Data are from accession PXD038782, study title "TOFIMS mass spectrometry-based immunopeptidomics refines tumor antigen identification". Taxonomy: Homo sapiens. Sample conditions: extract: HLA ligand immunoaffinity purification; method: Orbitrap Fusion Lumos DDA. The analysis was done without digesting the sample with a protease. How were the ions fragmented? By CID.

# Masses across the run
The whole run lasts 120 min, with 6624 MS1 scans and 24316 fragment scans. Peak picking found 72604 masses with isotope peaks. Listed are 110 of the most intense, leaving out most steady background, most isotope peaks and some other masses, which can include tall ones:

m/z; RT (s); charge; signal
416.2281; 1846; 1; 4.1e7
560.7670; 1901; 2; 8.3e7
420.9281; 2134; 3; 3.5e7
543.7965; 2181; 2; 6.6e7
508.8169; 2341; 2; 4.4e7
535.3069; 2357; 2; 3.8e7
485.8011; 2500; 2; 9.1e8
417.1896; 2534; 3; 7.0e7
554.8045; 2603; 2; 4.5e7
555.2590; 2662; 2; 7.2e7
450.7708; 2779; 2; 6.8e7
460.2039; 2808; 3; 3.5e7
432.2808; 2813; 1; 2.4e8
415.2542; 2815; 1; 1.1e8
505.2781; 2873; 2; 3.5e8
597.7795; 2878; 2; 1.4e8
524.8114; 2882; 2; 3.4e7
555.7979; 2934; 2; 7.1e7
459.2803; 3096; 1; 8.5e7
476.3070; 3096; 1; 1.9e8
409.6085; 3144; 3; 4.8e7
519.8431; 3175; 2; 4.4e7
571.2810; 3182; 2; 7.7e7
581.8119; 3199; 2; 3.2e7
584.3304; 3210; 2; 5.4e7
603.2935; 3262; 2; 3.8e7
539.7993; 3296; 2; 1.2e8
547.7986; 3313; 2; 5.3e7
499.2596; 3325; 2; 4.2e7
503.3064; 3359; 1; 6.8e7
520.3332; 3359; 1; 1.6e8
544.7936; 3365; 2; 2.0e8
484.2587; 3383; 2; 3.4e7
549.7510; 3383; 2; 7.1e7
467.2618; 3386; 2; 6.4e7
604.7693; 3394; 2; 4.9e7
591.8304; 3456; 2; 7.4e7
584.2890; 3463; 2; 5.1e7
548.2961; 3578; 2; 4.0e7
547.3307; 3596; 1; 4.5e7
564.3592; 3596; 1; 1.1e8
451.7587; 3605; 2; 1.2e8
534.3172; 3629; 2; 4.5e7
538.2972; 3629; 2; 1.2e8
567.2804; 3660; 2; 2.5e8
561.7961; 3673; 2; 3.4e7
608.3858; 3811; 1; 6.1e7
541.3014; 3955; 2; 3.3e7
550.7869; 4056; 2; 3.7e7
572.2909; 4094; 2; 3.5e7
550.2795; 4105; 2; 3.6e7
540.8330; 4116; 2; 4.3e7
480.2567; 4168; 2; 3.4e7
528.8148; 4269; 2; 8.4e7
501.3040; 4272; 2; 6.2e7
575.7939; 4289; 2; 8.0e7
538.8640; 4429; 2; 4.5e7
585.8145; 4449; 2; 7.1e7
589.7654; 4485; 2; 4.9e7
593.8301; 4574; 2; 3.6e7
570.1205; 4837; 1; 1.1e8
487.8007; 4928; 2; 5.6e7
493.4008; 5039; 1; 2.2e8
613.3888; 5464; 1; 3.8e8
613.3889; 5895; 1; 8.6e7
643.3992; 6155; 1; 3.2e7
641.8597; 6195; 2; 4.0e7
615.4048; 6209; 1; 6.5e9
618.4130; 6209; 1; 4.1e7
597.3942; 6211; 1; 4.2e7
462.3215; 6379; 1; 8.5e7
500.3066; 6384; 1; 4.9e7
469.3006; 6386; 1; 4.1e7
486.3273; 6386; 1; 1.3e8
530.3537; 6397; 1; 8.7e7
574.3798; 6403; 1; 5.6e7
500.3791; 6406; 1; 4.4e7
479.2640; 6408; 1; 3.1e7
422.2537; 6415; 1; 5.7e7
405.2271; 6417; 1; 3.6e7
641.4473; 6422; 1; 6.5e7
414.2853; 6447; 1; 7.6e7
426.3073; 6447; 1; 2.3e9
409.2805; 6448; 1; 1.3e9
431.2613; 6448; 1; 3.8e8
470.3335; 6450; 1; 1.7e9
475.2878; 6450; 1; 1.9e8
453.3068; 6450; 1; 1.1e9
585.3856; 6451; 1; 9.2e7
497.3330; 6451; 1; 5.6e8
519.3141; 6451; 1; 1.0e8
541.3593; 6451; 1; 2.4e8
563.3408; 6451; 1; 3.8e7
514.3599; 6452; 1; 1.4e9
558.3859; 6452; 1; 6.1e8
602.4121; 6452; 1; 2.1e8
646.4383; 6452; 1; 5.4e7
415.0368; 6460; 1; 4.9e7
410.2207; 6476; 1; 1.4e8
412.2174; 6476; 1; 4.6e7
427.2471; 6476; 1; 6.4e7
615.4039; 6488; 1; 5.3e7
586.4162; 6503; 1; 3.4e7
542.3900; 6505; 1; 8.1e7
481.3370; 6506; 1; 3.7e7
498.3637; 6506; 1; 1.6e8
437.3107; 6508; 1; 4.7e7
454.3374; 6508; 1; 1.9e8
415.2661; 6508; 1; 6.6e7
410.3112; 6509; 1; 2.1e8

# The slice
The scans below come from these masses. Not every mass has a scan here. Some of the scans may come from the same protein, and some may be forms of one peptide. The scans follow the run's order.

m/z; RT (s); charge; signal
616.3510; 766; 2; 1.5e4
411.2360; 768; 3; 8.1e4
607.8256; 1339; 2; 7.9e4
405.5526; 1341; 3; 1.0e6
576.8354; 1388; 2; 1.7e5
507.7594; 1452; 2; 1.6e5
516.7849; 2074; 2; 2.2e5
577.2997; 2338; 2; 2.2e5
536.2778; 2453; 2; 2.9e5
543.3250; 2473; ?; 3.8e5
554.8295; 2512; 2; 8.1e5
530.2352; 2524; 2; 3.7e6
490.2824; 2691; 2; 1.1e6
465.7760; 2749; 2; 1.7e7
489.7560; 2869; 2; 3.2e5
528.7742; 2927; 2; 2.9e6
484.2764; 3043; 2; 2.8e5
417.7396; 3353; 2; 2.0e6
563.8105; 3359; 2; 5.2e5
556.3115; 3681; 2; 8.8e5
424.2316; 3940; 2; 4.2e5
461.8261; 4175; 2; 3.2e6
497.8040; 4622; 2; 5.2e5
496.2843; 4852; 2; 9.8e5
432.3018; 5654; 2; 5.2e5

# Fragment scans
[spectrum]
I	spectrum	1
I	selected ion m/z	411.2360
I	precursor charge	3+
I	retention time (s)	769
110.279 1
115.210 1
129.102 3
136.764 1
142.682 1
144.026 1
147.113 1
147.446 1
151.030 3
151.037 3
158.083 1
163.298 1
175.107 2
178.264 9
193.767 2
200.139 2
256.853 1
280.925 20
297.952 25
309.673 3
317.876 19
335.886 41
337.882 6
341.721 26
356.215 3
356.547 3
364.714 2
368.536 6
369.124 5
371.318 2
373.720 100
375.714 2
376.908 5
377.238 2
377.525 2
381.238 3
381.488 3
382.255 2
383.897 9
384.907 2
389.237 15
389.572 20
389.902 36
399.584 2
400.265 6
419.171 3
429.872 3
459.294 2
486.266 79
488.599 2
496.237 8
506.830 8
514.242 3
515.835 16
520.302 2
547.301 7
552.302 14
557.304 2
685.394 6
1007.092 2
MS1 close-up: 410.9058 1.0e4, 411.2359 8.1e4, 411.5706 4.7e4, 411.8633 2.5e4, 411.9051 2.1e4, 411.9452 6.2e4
Ion assignments:
147.113	y1 +K
400.265	y3 +PR
547.301	y4 +M(+15.99)
373.720	y6^2+ +AK
486.266	b4
557.304	b5 +A
685.394	b6 +K
129.102	y1-H2O
382.255	y3-H2O
341.721	y6-CH4SO^2+
389.902	precursor-CH4SO^3+
Best candidate: RTLDAKM(+15.99)PRK (good, 95%)
From: La-related protein 1 (LARP1, Q6PKG0)

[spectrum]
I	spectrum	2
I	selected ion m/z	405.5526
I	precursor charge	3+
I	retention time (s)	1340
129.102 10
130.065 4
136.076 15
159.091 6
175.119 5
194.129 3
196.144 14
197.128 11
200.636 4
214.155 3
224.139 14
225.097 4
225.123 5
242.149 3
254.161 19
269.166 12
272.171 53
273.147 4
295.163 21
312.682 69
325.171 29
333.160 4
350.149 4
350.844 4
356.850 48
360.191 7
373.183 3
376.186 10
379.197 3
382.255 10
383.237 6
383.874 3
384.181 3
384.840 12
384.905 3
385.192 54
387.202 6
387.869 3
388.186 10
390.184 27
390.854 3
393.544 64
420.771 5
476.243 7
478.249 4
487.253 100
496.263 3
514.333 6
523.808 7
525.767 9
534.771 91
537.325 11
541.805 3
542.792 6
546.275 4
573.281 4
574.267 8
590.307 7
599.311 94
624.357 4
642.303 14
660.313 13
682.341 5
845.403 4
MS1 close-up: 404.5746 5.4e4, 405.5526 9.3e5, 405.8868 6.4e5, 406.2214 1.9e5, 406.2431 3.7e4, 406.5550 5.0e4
Ion assignments:
200.636	y3^2+ +PRK
537.325	y4 +H
269.166	y4^2+
624.357	y5 +S
312.682	y5^2+
487.253	y7^2+ +YW
325.171	y7^3+
242.149	b2 +QL
534.771	b8^2+
129.102	y1-H2O
382.255	y3-H2O
383.237	y3-NH3
478.249	y7-H2O^2+
224.139	b2-H2O
225.123	b2-NH3
387.202	b3-H2O
388.186	b3-NH3
573.281	b4-H2O
574.267	b4-NH3
660.313	b5-H2O
525.767	b8-H2O^2+
214.155	a2
136.076	Y immonium
159.091	W immonium
Best candidate: QLYWSHPRK (firm, 99%)
From: Small ribosomal subunit protein uS14 (RPS29, P62273)

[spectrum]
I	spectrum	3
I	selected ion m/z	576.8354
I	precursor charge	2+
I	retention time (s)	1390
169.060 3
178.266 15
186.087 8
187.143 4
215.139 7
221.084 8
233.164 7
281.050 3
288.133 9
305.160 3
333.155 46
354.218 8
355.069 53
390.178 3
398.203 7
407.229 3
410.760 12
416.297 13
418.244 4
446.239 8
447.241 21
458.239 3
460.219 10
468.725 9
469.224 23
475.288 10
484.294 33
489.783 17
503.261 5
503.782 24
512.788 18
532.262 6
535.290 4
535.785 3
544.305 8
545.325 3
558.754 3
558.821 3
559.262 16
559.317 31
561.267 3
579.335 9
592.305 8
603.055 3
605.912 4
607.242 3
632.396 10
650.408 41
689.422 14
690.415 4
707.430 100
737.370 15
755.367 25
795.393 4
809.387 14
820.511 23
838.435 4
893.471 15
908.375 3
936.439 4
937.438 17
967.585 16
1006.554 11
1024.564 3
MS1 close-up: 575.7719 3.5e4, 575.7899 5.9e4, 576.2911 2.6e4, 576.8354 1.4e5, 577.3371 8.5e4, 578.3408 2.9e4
Ion assignments:
416.297	y3 +RIK
650.408	y5 +PH
707.430	y6 +G
354.218	y6^2+
820.511	y7 +I
410.760	y7^2+
967.585	y8 +F
484.294	y8^2+
186.087	b2 +GQ
333.155	b3 +F
446.239	b4 +I
503.261	b5 +G
737.370	b7 +PH
893.471	b8 +R
447.241	b8^2+
1006.554	b9 +I
503.782	b9^2+
169.060	b2-NH3
305.160	a3
418.244	a4
Best candidate: GQFIGPHRIK (firm, 99%)
From: Thioredoxin reductase 1, cytoplasmic (TXNRD1, Q16881)

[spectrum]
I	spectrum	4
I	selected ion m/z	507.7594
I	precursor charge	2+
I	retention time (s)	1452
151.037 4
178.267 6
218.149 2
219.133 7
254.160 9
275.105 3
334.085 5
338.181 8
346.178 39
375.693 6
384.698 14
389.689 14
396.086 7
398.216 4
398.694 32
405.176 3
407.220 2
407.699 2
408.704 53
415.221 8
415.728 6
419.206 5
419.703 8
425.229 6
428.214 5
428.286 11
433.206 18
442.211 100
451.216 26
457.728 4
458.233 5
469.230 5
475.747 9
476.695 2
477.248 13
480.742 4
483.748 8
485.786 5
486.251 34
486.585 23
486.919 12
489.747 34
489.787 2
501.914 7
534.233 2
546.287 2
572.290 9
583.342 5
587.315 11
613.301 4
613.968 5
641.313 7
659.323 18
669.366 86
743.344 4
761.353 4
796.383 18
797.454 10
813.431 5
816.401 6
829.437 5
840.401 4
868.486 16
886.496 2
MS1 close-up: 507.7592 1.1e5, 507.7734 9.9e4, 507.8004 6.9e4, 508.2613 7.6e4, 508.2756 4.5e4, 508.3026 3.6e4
Ion assignments:
219.133	y2 +SL
761.353	y7
254.160	b2 +RP
572.290	b5 +GNF
659.323	b6 +S
796.383	b7 +H
398.694	b7^2+
442.211	b8^2+ +S
338.181	y3-H2O
743.344	y7-H2O
840.401	y8-H2O
641.313	b6-H2O
389.689	b7-H2O^2+
433.206	b8-H2O^2+
Best candidate: RPGNFSHSL (firm, 99%)
From: Acetyl-coenzyme A transporter 1 (SLC33A1, O00400)

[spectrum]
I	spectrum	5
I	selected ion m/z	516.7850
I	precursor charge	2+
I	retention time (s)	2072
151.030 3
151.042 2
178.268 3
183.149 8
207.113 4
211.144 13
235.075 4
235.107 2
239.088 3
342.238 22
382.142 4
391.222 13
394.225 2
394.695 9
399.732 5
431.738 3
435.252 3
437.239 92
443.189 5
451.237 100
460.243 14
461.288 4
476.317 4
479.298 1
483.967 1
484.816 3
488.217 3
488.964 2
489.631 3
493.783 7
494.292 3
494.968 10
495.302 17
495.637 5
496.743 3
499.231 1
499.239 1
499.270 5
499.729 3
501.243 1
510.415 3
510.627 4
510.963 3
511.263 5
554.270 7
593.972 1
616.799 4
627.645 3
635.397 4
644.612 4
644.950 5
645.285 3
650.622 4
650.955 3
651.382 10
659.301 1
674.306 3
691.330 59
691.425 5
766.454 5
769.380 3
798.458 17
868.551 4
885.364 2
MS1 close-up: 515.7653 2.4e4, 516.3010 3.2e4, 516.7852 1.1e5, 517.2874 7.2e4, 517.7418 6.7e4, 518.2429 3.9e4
Ion assignments:
342.238	y3 +PLI
479.298	y4 +H
635.397	y5 +R
798.458	y6 +Y
399.732	y6^2+
435.252	y7^2+ +A
235.107	b2 +YA
554.270	b4 +YR
691.330	b5 +H
394.695	b6^2+ +P
451.237	b7^2+ +L
461.288	y4-H2O
391.222	y6-NH3^2+
674.306	b5-NH3
207.113	a2
183.149	internal PL-CO
211.144	internal PL
Best candidate: YAYRHPLI (firm, 99%)
From: Gamma-adducin (ADD3, Q9UEY8)

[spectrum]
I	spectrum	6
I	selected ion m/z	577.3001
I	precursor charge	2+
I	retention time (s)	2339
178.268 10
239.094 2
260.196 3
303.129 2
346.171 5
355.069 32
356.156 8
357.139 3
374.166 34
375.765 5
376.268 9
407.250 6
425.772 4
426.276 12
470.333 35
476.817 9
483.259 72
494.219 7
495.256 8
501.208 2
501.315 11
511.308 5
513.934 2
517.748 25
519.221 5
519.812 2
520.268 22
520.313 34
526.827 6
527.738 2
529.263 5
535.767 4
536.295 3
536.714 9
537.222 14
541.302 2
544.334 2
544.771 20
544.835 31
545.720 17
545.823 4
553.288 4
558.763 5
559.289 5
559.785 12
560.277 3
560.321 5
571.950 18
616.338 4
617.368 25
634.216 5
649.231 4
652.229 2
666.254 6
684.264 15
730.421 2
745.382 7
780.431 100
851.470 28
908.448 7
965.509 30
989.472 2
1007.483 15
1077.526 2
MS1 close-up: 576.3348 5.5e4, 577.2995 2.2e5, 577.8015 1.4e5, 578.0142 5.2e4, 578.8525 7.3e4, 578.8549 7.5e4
Ion assignments:
260.196	y2 +LK
470.333	y4 +PL
617.368	y5 +M(+15.99)
780.431	y6 +Y
851.470	y7 +A
965.509	y8 +N
483.259	y8^2+
303.129	b3 +STN
374.166	b4 +A
684.264	b6 +YM(+15.99)
1007.483	b9 +PLL
356.156	b4-H2O
357.139	b4-NH3
519.221	b5-H2O
666.254	b6-H2O
989.472	b9-H2O
346.171	a4
Best candidate: STNAYM(+15.99)PLLK (firm, 99%)
From: tRNA (guanosine(18)-2'-O)-methyltransferase TARBP1 (TARBP1, Q13395)

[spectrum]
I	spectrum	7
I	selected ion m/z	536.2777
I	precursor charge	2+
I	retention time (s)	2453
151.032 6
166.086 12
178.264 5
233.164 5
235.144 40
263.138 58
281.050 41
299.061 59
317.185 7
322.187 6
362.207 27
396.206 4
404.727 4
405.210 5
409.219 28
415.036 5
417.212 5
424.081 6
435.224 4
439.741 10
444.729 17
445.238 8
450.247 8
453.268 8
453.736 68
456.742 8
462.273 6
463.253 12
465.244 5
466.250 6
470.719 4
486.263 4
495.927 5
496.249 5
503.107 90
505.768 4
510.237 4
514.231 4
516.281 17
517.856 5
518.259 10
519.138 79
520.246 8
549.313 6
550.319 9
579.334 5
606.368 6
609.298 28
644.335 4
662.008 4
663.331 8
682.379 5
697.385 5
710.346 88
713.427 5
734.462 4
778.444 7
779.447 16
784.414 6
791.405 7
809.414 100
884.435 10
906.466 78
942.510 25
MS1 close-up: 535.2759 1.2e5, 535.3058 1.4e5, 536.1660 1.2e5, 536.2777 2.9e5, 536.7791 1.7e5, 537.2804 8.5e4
Ion assignments:
166.086	y1 +F
322.187	y2 +R
409.219	y3 +S
609.298	y5 +AE
710.346	y6 +T
809.414	y7 +V
405.210	y7^2+
263.138	b2 +VY
362.207	b3 +V
463.253	b4 +T
663.331	b6 +AE
906.466	b8 +SR
453.736	b8^2+
520.246	y4-H2O
791.405	y7-H2O
396.206	y7-H2O^2+
516.281	b5-H2O
444.729	b8-H2O^2+
235.144	a2
435.224	internal YVTA
Best candidate: VYVTAESRF (firm, 99%)
From: Tyrosine-protein kinase ABL2 (ABL2, P42684)

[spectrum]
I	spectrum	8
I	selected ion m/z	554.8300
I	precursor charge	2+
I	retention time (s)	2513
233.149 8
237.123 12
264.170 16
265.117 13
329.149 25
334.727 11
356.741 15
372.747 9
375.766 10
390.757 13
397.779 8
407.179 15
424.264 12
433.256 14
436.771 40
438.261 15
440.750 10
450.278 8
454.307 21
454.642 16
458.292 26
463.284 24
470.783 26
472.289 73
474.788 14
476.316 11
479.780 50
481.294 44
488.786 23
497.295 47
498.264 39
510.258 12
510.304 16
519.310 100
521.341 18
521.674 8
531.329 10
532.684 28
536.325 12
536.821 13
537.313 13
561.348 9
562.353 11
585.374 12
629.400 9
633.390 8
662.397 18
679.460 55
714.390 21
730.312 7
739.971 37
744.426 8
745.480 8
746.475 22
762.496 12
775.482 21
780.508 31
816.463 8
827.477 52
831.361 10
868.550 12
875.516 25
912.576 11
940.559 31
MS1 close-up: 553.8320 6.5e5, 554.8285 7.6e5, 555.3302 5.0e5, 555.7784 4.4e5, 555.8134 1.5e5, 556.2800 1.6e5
Ion assignments:
329.149	y2 +YF
714.390	y5 +RKT
827.477	y6 +L
940.559	y7 +L
470.783	y7^2+
519.310	y8^2+ +P
679.460	b6
780.508	b7 +T
390.757	b7^2+
472.289	b8^2+ +Y
510.304	y8-H2O^2+
264.170	b3-H2O
762.496	b7-H2O
463.284	b8-H2O^2+
Best candidate: APLLRKTYF (firm, 99%)
From: Molybdenum cofactor sulfurase (MOCOS, Q96EN8)

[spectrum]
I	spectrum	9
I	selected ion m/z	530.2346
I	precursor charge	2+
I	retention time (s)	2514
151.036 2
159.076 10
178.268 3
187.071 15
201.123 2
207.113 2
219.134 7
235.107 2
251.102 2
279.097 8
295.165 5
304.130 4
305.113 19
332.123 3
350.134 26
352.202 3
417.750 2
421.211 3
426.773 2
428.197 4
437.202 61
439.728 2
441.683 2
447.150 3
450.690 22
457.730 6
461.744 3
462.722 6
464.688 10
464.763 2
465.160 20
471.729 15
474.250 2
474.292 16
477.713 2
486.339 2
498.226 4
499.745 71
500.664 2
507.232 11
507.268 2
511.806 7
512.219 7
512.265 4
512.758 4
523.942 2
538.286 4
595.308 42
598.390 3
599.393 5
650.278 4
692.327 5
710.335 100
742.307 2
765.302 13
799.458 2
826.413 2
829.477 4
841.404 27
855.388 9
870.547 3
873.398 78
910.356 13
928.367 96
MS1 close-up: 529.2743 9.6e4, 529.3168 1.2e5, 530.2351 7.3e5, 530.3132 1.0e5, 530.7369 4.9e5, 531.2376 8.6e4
Ion assignments:
295.165	y2 +YI
538.286	y4 +KD
595.308	y5 +G
710.335	y6 +D
873.398	y7 +Y
437.202	y7^2+
187.071	b2 +DA
350.134	b3 +Y
465.160	b4 +D
650.278	b6 +GK
765.302	b7 +D
928.367	b8 +Y
464.688	b8^2+
692.327	y6-H2O
855.388	y7-H2O
428.197	y7-H2O^2+
332.123	b3-H2O
447.150	b4-H2O
910.356	b8-H2O
159.076	a2
207.113	internal AY-CO
235.107	internal AY
251.102	internal YD-CO
279.097	internal YD
Best candidate: DAYDGKDYI (firm, 99%)
From: HLA class I histocompatibility antigen, A alpha chain (HLA-A, P04439)

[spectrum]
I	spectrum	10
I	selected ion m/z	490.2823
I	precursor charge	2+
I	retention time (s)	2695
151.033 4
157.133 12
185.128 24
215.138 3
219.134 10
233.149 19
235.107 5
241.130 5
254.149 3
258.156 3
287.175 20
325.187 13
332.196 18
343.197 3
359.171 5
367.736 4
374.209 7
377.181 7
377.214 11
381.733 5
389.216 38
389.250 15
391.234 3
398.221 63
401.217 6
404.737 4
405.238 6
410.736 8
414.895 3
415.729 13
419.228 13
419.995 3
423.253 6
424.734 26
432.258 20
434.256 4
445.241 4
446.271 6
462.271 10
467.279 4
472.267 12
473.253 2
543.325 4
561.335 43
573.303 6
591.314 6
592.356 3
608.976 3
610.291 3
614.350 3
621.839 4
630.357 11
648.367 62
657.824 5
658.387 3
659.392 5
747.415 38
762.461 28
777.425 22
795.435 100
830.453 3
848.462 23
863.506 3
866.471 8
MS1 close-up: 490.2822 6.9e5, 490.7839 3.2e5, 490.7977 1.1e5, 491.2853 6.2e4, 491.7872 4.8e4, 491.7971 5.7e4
Ion assignments:
233.149	y2 +TI
389.250	y3 +R
561.335	y5 +AT
648.367	y6 +S
795.435	y7 +F
398.221	y7^2+
866.471	y8 +A
185.128	b2 +IA
332.196	b3 +F
419.228	b4 +S
591.314	b6 +AT
747.415	b7 +R
374.209	b7^2+
848.462	b8 +T
424.734	b8^2+
215.138	y2-H2O
543.325	y5-H2O
630.357	y6-H2O
777.425	y7-H2O
389.216	y7-H2O^2+
401.217	b4-H2O
573.303	b6-H2O
830.453	b8-H2O
415.729	b8-H2O^2+
157.133	a2
391.234	a4
235.107	internal FS
258.156	internal TR
377.181	internal AFSA
Best candidate: IAFSATRTI (firm, 99%)
From: Complement C1q subcomponent subunit B (C1QB, P02746)

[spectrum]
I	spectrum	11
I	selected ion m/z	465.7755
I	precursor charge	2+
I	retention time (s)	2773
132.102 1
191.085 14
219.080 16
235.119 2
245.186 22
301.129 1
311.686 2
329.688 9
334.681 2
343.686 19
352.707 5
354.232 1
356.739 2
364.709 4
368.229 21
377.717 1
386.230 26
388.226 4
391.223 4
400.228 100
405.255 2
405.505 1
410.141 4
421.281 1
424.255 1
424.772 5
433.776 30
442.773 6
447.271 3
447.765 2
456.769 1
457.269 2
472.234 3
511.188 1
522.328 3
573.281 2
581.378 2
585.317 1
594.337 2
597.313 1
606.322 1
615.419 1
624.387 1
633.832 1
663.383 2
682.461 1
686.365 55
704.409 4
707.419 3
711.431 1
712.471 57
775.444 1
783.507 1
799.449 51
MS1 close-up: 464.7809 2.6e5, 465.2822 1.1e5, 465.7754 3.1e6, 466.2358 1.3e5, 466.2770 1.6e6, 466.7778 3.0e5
Ion assignments:
132.102	y1 +L
245.186	y2 +L
615.419	y5 +RTL
712.471	y6 +P
356.739	y6^2+
783.507	y7 +A
219.080	b2 +M(+15.99)A
472.234	b4 +PR
573.281	b5 +T
686.365	b6 +L
343.686	b6^2+
799.449	b7 +L
400.228	b7^2+
334.681	b6-H2O^2+
391.223	b7-H2O^2+
191.085	a2
433.776	precursor-CH4SO^2+
456.769	precursor-H2O^2+
581.378	internal PRTLL
Best candidate: M(+15.99)APRTLLL (firm, 99%)
From: HLA class I histocompatibility antigen, A alpha chain (HLA-A, P04439) (or a close relative)

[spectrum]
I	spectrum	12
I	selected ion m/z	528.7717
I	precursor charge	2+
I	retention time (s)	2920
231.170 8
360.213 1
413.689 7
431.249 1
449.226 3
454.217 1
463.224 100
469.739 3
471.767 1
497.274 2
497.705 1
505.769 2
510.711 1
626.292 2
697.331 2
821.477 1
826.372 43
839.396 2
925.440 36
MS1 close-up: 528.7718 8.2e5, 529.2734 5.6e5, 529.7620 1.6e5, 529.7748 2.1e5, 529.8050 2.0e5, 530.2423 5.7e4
Ion assignments:
231.170	y2 +VI
360.213	y3 +E
431.249	y4 +A
626.292	b5
697.331	b6 +A
826.372	b7 +E
413.689	b7^2+
925.440	b8 +V
463.224	b8^2+
454.217	b8-H2O^2+
Best candidate: HPYEVAEVI (firm, 98%)
From: Protein CutA (CUTA, O60888)

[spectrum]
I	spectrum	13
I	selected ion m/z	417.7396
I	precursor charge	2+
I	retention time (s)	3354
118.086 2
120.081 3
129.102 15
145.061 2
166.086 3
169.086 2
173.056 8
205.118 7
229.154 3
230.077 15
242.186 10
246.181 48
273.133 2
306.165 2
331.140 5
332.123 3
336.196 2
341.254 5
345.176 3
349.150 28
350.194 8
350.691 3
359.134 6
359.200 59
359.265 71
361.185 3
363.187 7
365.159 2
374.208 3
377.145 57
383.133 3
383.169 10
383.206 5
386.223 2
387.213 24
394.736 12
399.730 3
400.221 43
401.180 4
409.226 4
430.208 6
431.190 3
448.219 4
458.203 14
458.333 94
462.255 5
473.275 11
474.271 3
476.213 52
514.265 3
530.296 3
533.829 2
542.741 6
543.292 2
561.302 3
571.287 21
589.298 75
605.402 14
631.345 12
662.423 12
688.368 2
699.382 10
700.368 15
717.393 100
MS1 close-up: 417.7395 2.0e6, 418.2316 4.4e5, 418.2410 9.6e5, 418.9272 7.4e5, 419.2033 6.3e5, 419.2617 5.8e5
Ion assignments:
118.086	y1 +V
246.181	y2 +K
359.265	y3 +L
458.333	y4 +V
605.402	y5 +F
662.423	y6 +G
173.056	b2 +DG
230.077	b3 +G
377.145	b4 +F
476.213	b5 +V
589.298	b6 +L
717.393	b7 +K
359.200	b7^2+
229.154	y2-NH3
341.254	y3-H2O
359.134	b4-H2O
458.203	b5-H2O
571.287	b6-H2O
699.382	b7-H2O
700.368	b7-NH3
350.194	b7-H2O^2+
145.061	a2
349.150	a4
448.219	a5
561.302	a6
409.226	precursor-NH3^2+
242.186	internal LK
361.185	internal GGFV
120.081	F immonium
Best candidate: DGGFVLKV (firm, 99%)
From: Obscurin-like protein 1 (OBSL1, O75147)

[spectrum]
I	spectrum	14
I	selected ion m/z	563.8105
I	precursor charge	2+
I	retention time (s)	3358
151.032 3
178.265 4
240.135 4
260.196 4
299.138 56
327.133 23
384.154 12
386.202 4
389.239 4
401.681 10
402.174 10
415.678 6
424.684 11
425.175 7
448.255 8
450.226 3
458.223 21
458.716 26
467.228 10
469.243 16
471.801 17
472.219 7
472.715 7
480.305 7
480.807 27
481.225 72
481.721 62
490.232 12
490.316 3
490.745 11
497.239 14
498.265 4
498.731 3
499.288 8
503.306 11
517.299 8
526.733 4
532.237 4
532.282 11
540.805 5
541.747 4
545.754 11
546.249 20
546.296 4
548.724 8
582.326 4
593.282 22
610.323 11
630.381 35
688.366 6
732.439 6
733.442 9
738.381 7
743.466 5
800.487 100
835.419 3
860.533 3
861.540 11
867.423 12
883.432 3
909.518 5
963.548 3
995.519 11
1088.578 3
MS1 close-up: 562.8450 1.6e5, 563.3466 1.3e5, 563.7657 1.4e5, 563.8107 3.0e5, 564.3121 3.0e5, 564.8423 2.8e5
Ion assignments:
260.196	y2 +KI
389.239	y3 +E
517.299	y4 +Q
630.381	y5 +L
743.466	y6 +I
800.487	y7 +G
963.548	y8 +Y
327.133	b2 +YY
384.154	b3 +G
497.239	b4 +I
610.323	b5 +L
738.381	b6 +Q
867.423	b7 +E
995.519	b8 +K
498.265	b8^2+
499.288	y4-H2O
299.138	a2
469.243	a4
582.326	a5
386.202	internal QEK
Best candidate: YYGILQEKI (firm, 99%)
From: Solute carrier family 35 member B1 (SLC35B1, P78383)

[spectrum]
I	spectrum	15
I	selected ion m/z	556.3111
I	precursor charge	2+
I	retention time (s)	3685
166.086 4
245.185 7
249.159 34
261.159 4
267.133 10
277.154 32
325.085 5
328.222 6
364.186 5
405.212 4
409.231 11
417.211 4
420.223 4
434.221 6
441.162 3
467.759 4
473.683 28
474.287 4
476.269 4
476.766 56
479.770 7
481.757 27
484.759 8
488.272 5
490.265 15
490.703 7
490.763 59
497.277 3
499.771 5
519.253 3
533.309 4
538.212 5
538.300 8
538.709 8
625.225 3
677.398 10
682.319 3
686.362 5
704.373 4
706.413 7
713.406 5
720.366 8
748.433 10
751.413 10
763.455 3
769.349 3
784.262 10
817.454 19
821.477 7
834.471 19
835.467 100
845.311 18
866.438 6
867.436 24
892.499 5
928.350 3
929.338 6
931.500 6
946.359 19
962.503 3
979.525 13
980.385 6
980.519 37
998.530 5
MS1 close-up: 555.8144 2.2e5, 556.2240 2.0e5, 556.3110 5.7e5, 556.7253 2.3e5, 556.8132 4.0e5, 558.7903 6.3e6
Ion assignments:
245.185	y2 +LI
677.398	y5 +ERF
748.433	y6 +A
835.467	y7 +S
998.530	y8 +Y
499.771	y8^2+
277.154	b2 +IY
364.186	b3 +S
720.366	b6 +AER
867.436	b7 +F
434.221	b7^2+
980.519	b8 +L
490.763	b8^2+
817.454	y7-H2O
409.231	y7-H2O^2+
417.211	b4-H2O
962.503	b8-H2O
481.757	b8-H2O^2+
249.159	a2
261.159	internal FL
Best candidate: IYSAERFLI (firm, 99%)
From: Thioredoxin reductase 1, cytoplasmic (TXNRD1, Q16881)
Probable co-eluting peptide: IYQKAFDLI, charge 2, m/z 555.81; its peaks: b3 405.212, b4 533.309, y6 706.413, b6 751.413, y7 834.471, b7 866.438, b8 979.525

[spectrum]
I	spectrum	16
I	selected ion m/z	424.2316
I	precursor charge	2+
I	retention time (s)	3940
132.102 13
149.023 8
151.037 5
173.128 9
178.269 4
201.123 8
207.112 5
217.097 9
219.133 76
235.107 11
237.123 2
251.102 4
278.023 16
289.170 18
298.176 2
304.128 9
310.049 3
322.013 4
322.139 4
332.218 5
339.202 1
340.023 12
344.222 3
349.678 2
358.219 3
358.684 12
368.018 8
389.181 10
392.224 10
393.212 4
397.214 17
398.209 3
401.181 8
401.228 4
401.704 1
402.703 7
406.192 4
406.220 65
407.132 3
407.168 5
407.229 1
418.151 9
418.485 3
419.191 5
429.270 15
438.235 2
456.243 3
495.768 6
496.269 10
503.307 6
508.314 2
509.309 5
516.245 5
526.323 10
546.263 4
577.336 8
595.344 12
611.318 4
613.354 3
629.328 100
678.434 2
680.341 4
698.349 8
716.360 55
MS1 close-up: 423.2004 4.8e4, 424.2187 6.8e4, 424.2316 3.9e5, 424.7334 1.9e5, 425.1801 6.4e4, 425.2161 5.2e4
Ion assignments:
132.102	y1 +L
219.133	y2 +S
332.218	y3 +L
429.270	y4 +P
526.323	y5 +P
613.354	y6 +S
235.107	b2 +FS
322.139	b3 +S
419.191	b4 +P
516.245	b5 +P
629.328	b6 +L
716.360	b7 +S
201.123	y2-H2O
508.314	y5-H2O
595.344	y6-H2O
217.097	b2-H2O
304.128	b3-H2O
401.181	b4-H2O
611.318	b6-H2O
698.349	b7-H2O
207.112	a2
298.176	internal PLS
Best candidate: FSSPPLSL (firm, 99%)
From: Gamma-adducin (ADD3, Q9UEY8)

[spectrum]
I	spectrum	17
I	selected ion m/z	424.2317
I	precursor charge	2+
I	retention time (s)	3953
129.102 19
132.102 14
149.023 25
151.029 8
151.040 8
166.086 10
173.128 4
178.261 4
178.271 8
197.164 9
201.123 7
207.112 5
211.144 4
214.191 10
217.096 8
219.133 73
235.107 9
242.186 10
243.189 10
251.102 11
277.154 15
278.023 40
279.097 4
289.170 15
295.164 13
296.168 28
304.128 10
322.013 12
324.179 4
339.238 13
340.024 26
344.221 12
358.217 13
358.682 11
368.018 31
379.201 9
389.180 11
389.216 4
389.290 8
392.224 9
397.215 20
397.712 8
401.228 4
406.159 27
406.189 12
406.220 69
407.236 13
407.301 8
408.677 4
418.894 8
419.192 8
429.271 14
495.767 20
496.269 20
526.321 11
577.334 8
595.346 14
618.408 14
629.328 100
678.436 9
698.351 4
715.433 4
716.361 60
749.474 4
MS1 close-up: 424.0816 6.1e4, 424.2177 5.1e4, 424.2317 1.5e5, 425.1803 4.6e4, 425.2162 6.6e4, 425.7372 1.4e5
Same precursor as scan 16 and at about the same time. The peaks in common include that scan's b2, b4, b6, b7, y1, y2, y4 and y5.
Ion assignments:
132.102	y1 +L
219.133	y2 +S
429.271	y4 +PL
526.321	y5 +P
235.107	b2 +FS
419.192	b4 +SP
629.328	b6 +PL
716.361	b7 +S
201.123	y2-H2O
595.346	y6-H2O
217.096	b2-H2O
304.128	b3-H2O
698.351	b7-H2O
207.112	a2
Best candidate: FSSPPLSL (good, 90%)
From: Gamma-adducin (ADD3, Q9UEY8)

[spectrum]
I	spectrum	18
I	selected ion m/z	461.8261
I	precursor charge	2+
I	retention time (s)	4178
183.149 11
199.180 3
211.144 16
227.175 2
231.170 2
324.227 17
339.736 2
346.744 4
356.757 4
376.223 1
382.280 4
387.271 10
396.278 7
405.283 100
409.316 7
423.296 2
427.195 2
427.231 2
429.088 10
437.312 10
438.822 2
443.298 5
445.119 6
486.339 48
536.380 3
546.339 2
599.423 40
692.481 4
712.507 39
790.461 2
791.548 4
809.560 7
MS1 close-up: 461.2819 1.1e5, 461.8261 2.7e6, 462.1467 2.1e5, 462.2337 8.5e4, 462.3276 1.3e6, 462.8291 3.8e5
Ion assignments:
231.170	y2 +VI
387.271	y3 +R
486.339	y4 +V
599.423	y5 +L
712.507	y6 +L
356.757	y6^2+
809.560	y7 +P
405.283	y7^2+
211.144	b2 +LP
324.227	b3 +L
437.312	b4 +L
536.380	b5 +V
692.481	b6 +R
346.744	b6^2+
791.548	b7 +V
396.278	b7^2+
183.149	a2
409.316	a4
199.180	internal LL-CO
227.175	internal LL
423.296	internal PLLV
Best candidate: LPLLVRVI (firm, 99%)
From: Importin-5 (IPO5, O00410)

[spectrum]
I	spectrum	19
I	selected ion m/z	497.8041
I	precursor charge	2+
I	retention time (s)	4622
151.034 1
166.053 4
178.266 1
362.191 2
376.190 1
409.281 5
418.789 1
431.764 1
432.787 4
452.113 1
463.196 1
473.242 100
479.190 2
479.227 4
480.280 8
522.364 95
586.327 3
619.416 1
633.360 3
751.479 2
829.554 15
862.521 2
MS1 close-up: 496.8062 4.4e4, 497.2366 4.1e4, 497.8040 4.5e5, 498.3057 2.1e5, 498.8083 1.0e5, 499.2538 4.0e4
Ion assignments:
166.053	y1 +M(+15.99)
376.190	y3 +PI
473.242	y4 +P
586.327	y5 +L
409.281	b4
522.364	b5 +L
619.416	b6 +P
829.554	b8 +PI
Best candidate: LPVVLPPIM(+15.99) (firm, 99%)
From: Intersectin-2 (ITSN2, Q9NZM3)

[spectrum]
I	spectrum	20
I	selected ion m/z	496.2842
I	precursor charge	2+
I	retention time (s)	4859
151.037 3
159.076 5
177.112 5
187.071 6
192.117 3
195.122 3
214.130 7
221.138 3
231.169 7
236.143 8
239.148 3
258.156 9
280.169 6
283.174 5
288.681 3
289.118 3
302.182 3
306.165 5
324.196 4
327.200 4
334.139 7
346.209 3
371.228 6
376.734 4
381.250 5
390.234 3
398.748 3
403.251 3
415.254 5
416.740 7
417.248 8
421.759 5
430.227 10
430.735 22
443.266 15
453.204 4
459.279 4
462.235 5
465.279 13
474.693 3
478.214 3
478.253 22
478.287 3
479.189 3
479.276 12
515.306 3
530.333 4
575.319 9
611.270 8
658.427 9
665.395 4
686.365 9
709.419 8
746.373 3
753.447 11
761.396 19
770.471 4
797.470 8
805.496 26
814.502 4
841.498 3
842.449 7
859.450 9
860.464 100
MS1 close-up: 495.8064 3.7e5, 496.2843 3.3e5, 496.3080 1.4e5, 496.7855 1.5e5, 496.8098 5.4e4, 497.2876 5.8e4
Ion assignments:
231.169	y2 +VI
417.248	y3 +W
530.333	y4 +I
658.427	y5 +K
805.496	y6 +F
403.251	y6^2+
187.071	b2 +DA
334.139	b3 +F
462.235	b4 +K
575.319	b5 +I
761.396	b6 +W
860.464	b7 +V
430.735	b7^2+
842.449	b7-H2O
159.076	a2
Best candidate: DAFKIWVI (firm, 99%)
From: Switch-associated protein 70 (SWAP70, Q9UH65)

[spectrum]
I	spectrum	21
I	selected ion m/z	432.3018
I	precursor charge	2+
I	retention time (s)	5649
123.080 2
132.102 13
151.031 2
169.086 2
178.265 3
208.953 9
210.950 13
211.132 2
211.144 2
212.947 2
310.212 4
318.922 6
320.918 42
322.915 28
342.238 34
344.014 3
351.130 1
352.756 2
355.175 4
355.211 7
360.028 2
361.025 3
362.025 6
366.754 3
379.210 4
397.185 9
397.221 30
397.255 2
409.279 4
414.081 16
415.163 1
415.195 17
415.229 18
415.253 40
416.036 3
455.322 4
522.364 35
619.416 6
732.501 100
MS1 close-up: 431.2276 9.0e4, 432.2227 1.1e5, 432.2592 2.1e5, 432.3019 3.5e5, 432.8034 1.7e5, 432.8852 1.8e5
Ion assignments:
132.102	y1 +L
342.238	y3 +PL
455.322	y4 +L
211.144	b2 +LP
310.212	b3 +V
409.279	b4 +V
522.364	b5 +L
619.416	b6 +P
732.501	b7 +L
Best candidate: LPVVLPLL (good, 90%); VPLVLPLL (speculative, 10%)
From: Arylsulfatase B (ARSB, P15848)

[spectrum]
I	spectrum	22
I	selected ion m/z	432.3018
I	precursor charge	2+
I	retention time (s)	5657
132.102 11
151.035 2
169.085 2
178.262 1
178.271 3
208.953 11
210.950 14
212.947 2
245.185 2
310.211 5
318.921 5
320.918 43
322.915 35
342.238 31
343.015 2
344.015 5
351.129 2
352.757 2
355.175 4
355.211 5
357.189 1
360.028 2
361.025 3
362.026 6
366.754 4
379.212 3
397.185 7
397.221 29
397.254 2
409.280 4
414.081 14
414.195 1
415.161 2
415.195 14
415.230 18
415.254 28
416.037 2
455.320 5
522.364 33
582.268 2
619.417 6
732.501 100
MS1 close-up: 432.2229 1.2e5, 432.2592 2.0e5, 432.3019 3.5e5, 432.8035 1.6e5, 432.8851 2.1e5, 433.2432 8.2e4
Ion assignments:
132.102	y1 +L
245.185	y2 +L
342.238	y3 +P
455.320	y4 +L
310.211	b3 +LPV
409.280	b4 +V
522.364	b5 +L
619.417	b6 +P
732.501	b7 +L
Best candidate: LPVVLPLL (tentative, 45%); VPLVLPLL (tentative, 45%)
From: Arylsulfatase B (ARSB, P15848), if the peptide is right

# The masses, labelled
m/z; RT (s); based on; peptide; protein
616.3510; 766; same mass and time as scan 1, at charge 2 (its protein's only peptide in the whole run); RTLDAKM(+15.99)PRK; LARP1 (rests on one peptide)
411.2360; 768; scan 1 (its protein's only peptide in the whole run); RTLDAKM(+15.99)PRK; LARP1 (rests on one peptide)
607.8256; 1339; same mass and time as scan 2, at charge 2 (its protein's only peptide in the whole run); QLYWSHPRK; RPS29 (rests on one peptide)
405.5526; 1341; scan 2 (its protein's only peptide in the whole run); QLYWSHPRK; RPS29 (rests on one peptide)
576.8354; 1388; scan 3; GQFIGPHRIK; TXNRD1
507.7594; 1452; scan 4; RPGNFSHSL; SLC33A1
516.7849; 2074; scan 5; YAYRHPLI; ADD3
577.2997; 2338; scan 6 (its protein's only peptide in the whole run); STNAYM(+15.99)PLLK; TARBP1 (rests on one peptide)
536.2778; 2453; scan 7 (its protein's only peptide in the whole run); VYVTAESRF; ABL2 (rests on one peptide)
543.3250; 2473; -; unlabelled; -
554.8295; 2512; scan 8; APLLRKTYF; MOCOS
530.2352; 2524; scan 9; DAYDGKDYI; HLA-A
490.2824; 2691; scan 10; IAFSATRTI; C1QB
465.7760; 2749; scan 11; M(+15.99)APRTLLL; HLA-A (or a close relative)
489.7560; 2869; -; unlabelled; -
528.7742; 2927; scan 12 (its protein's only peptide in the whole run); HPYEVAEVI; CUTA (rests on one peptide)
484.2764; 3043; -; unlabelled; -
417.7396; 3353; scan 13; DGGFVLKV; OBSL1
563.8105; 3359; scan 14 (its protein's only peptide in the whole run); YYGILQEKI; SLC35B1 (rests on one peptide)
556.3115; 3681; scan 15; IYSAERFLI; TXNRD1
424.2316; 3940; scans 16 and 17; FSSPPLSL; ADD3
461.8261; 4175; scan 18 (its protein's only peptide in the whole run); LPLLVRVI; IPO5 (rests on one peptide)
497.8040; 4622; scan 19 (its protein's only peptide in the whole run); LPVVLPPIM(+15.99); ITSN2 (rests on one peptide)
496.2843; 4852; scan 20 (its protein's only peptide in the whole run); DAFKIWVI; SWAP70 (rests on one peptide)
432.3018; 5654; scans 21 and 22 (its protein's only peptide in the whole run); LPVVLPLL; ARSB (rests on one peptide)

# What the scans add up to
- Scans 3 and 15: 2 peptides of Thioredoxin reductase 1, cytoplasmic (TXNRD1, Q16881). These scans cover residues 282-291 and 301-309 of its 649 residues.
- Scans 5, 16 and 17: 2 peptides of Gamma-adducin (ADD3, Q9UEY8). These scans cover residues 106-113 and 387-394 of its 706 residues.
- Scans 9 and 11: 2 peptides of HLA class I histocompatibility antigen, A alpha chain (HLA-A, P04439). These scans cover residues 4-11 and 140-148 of its 365 residues. 1 of the peptides could also come from a close relative.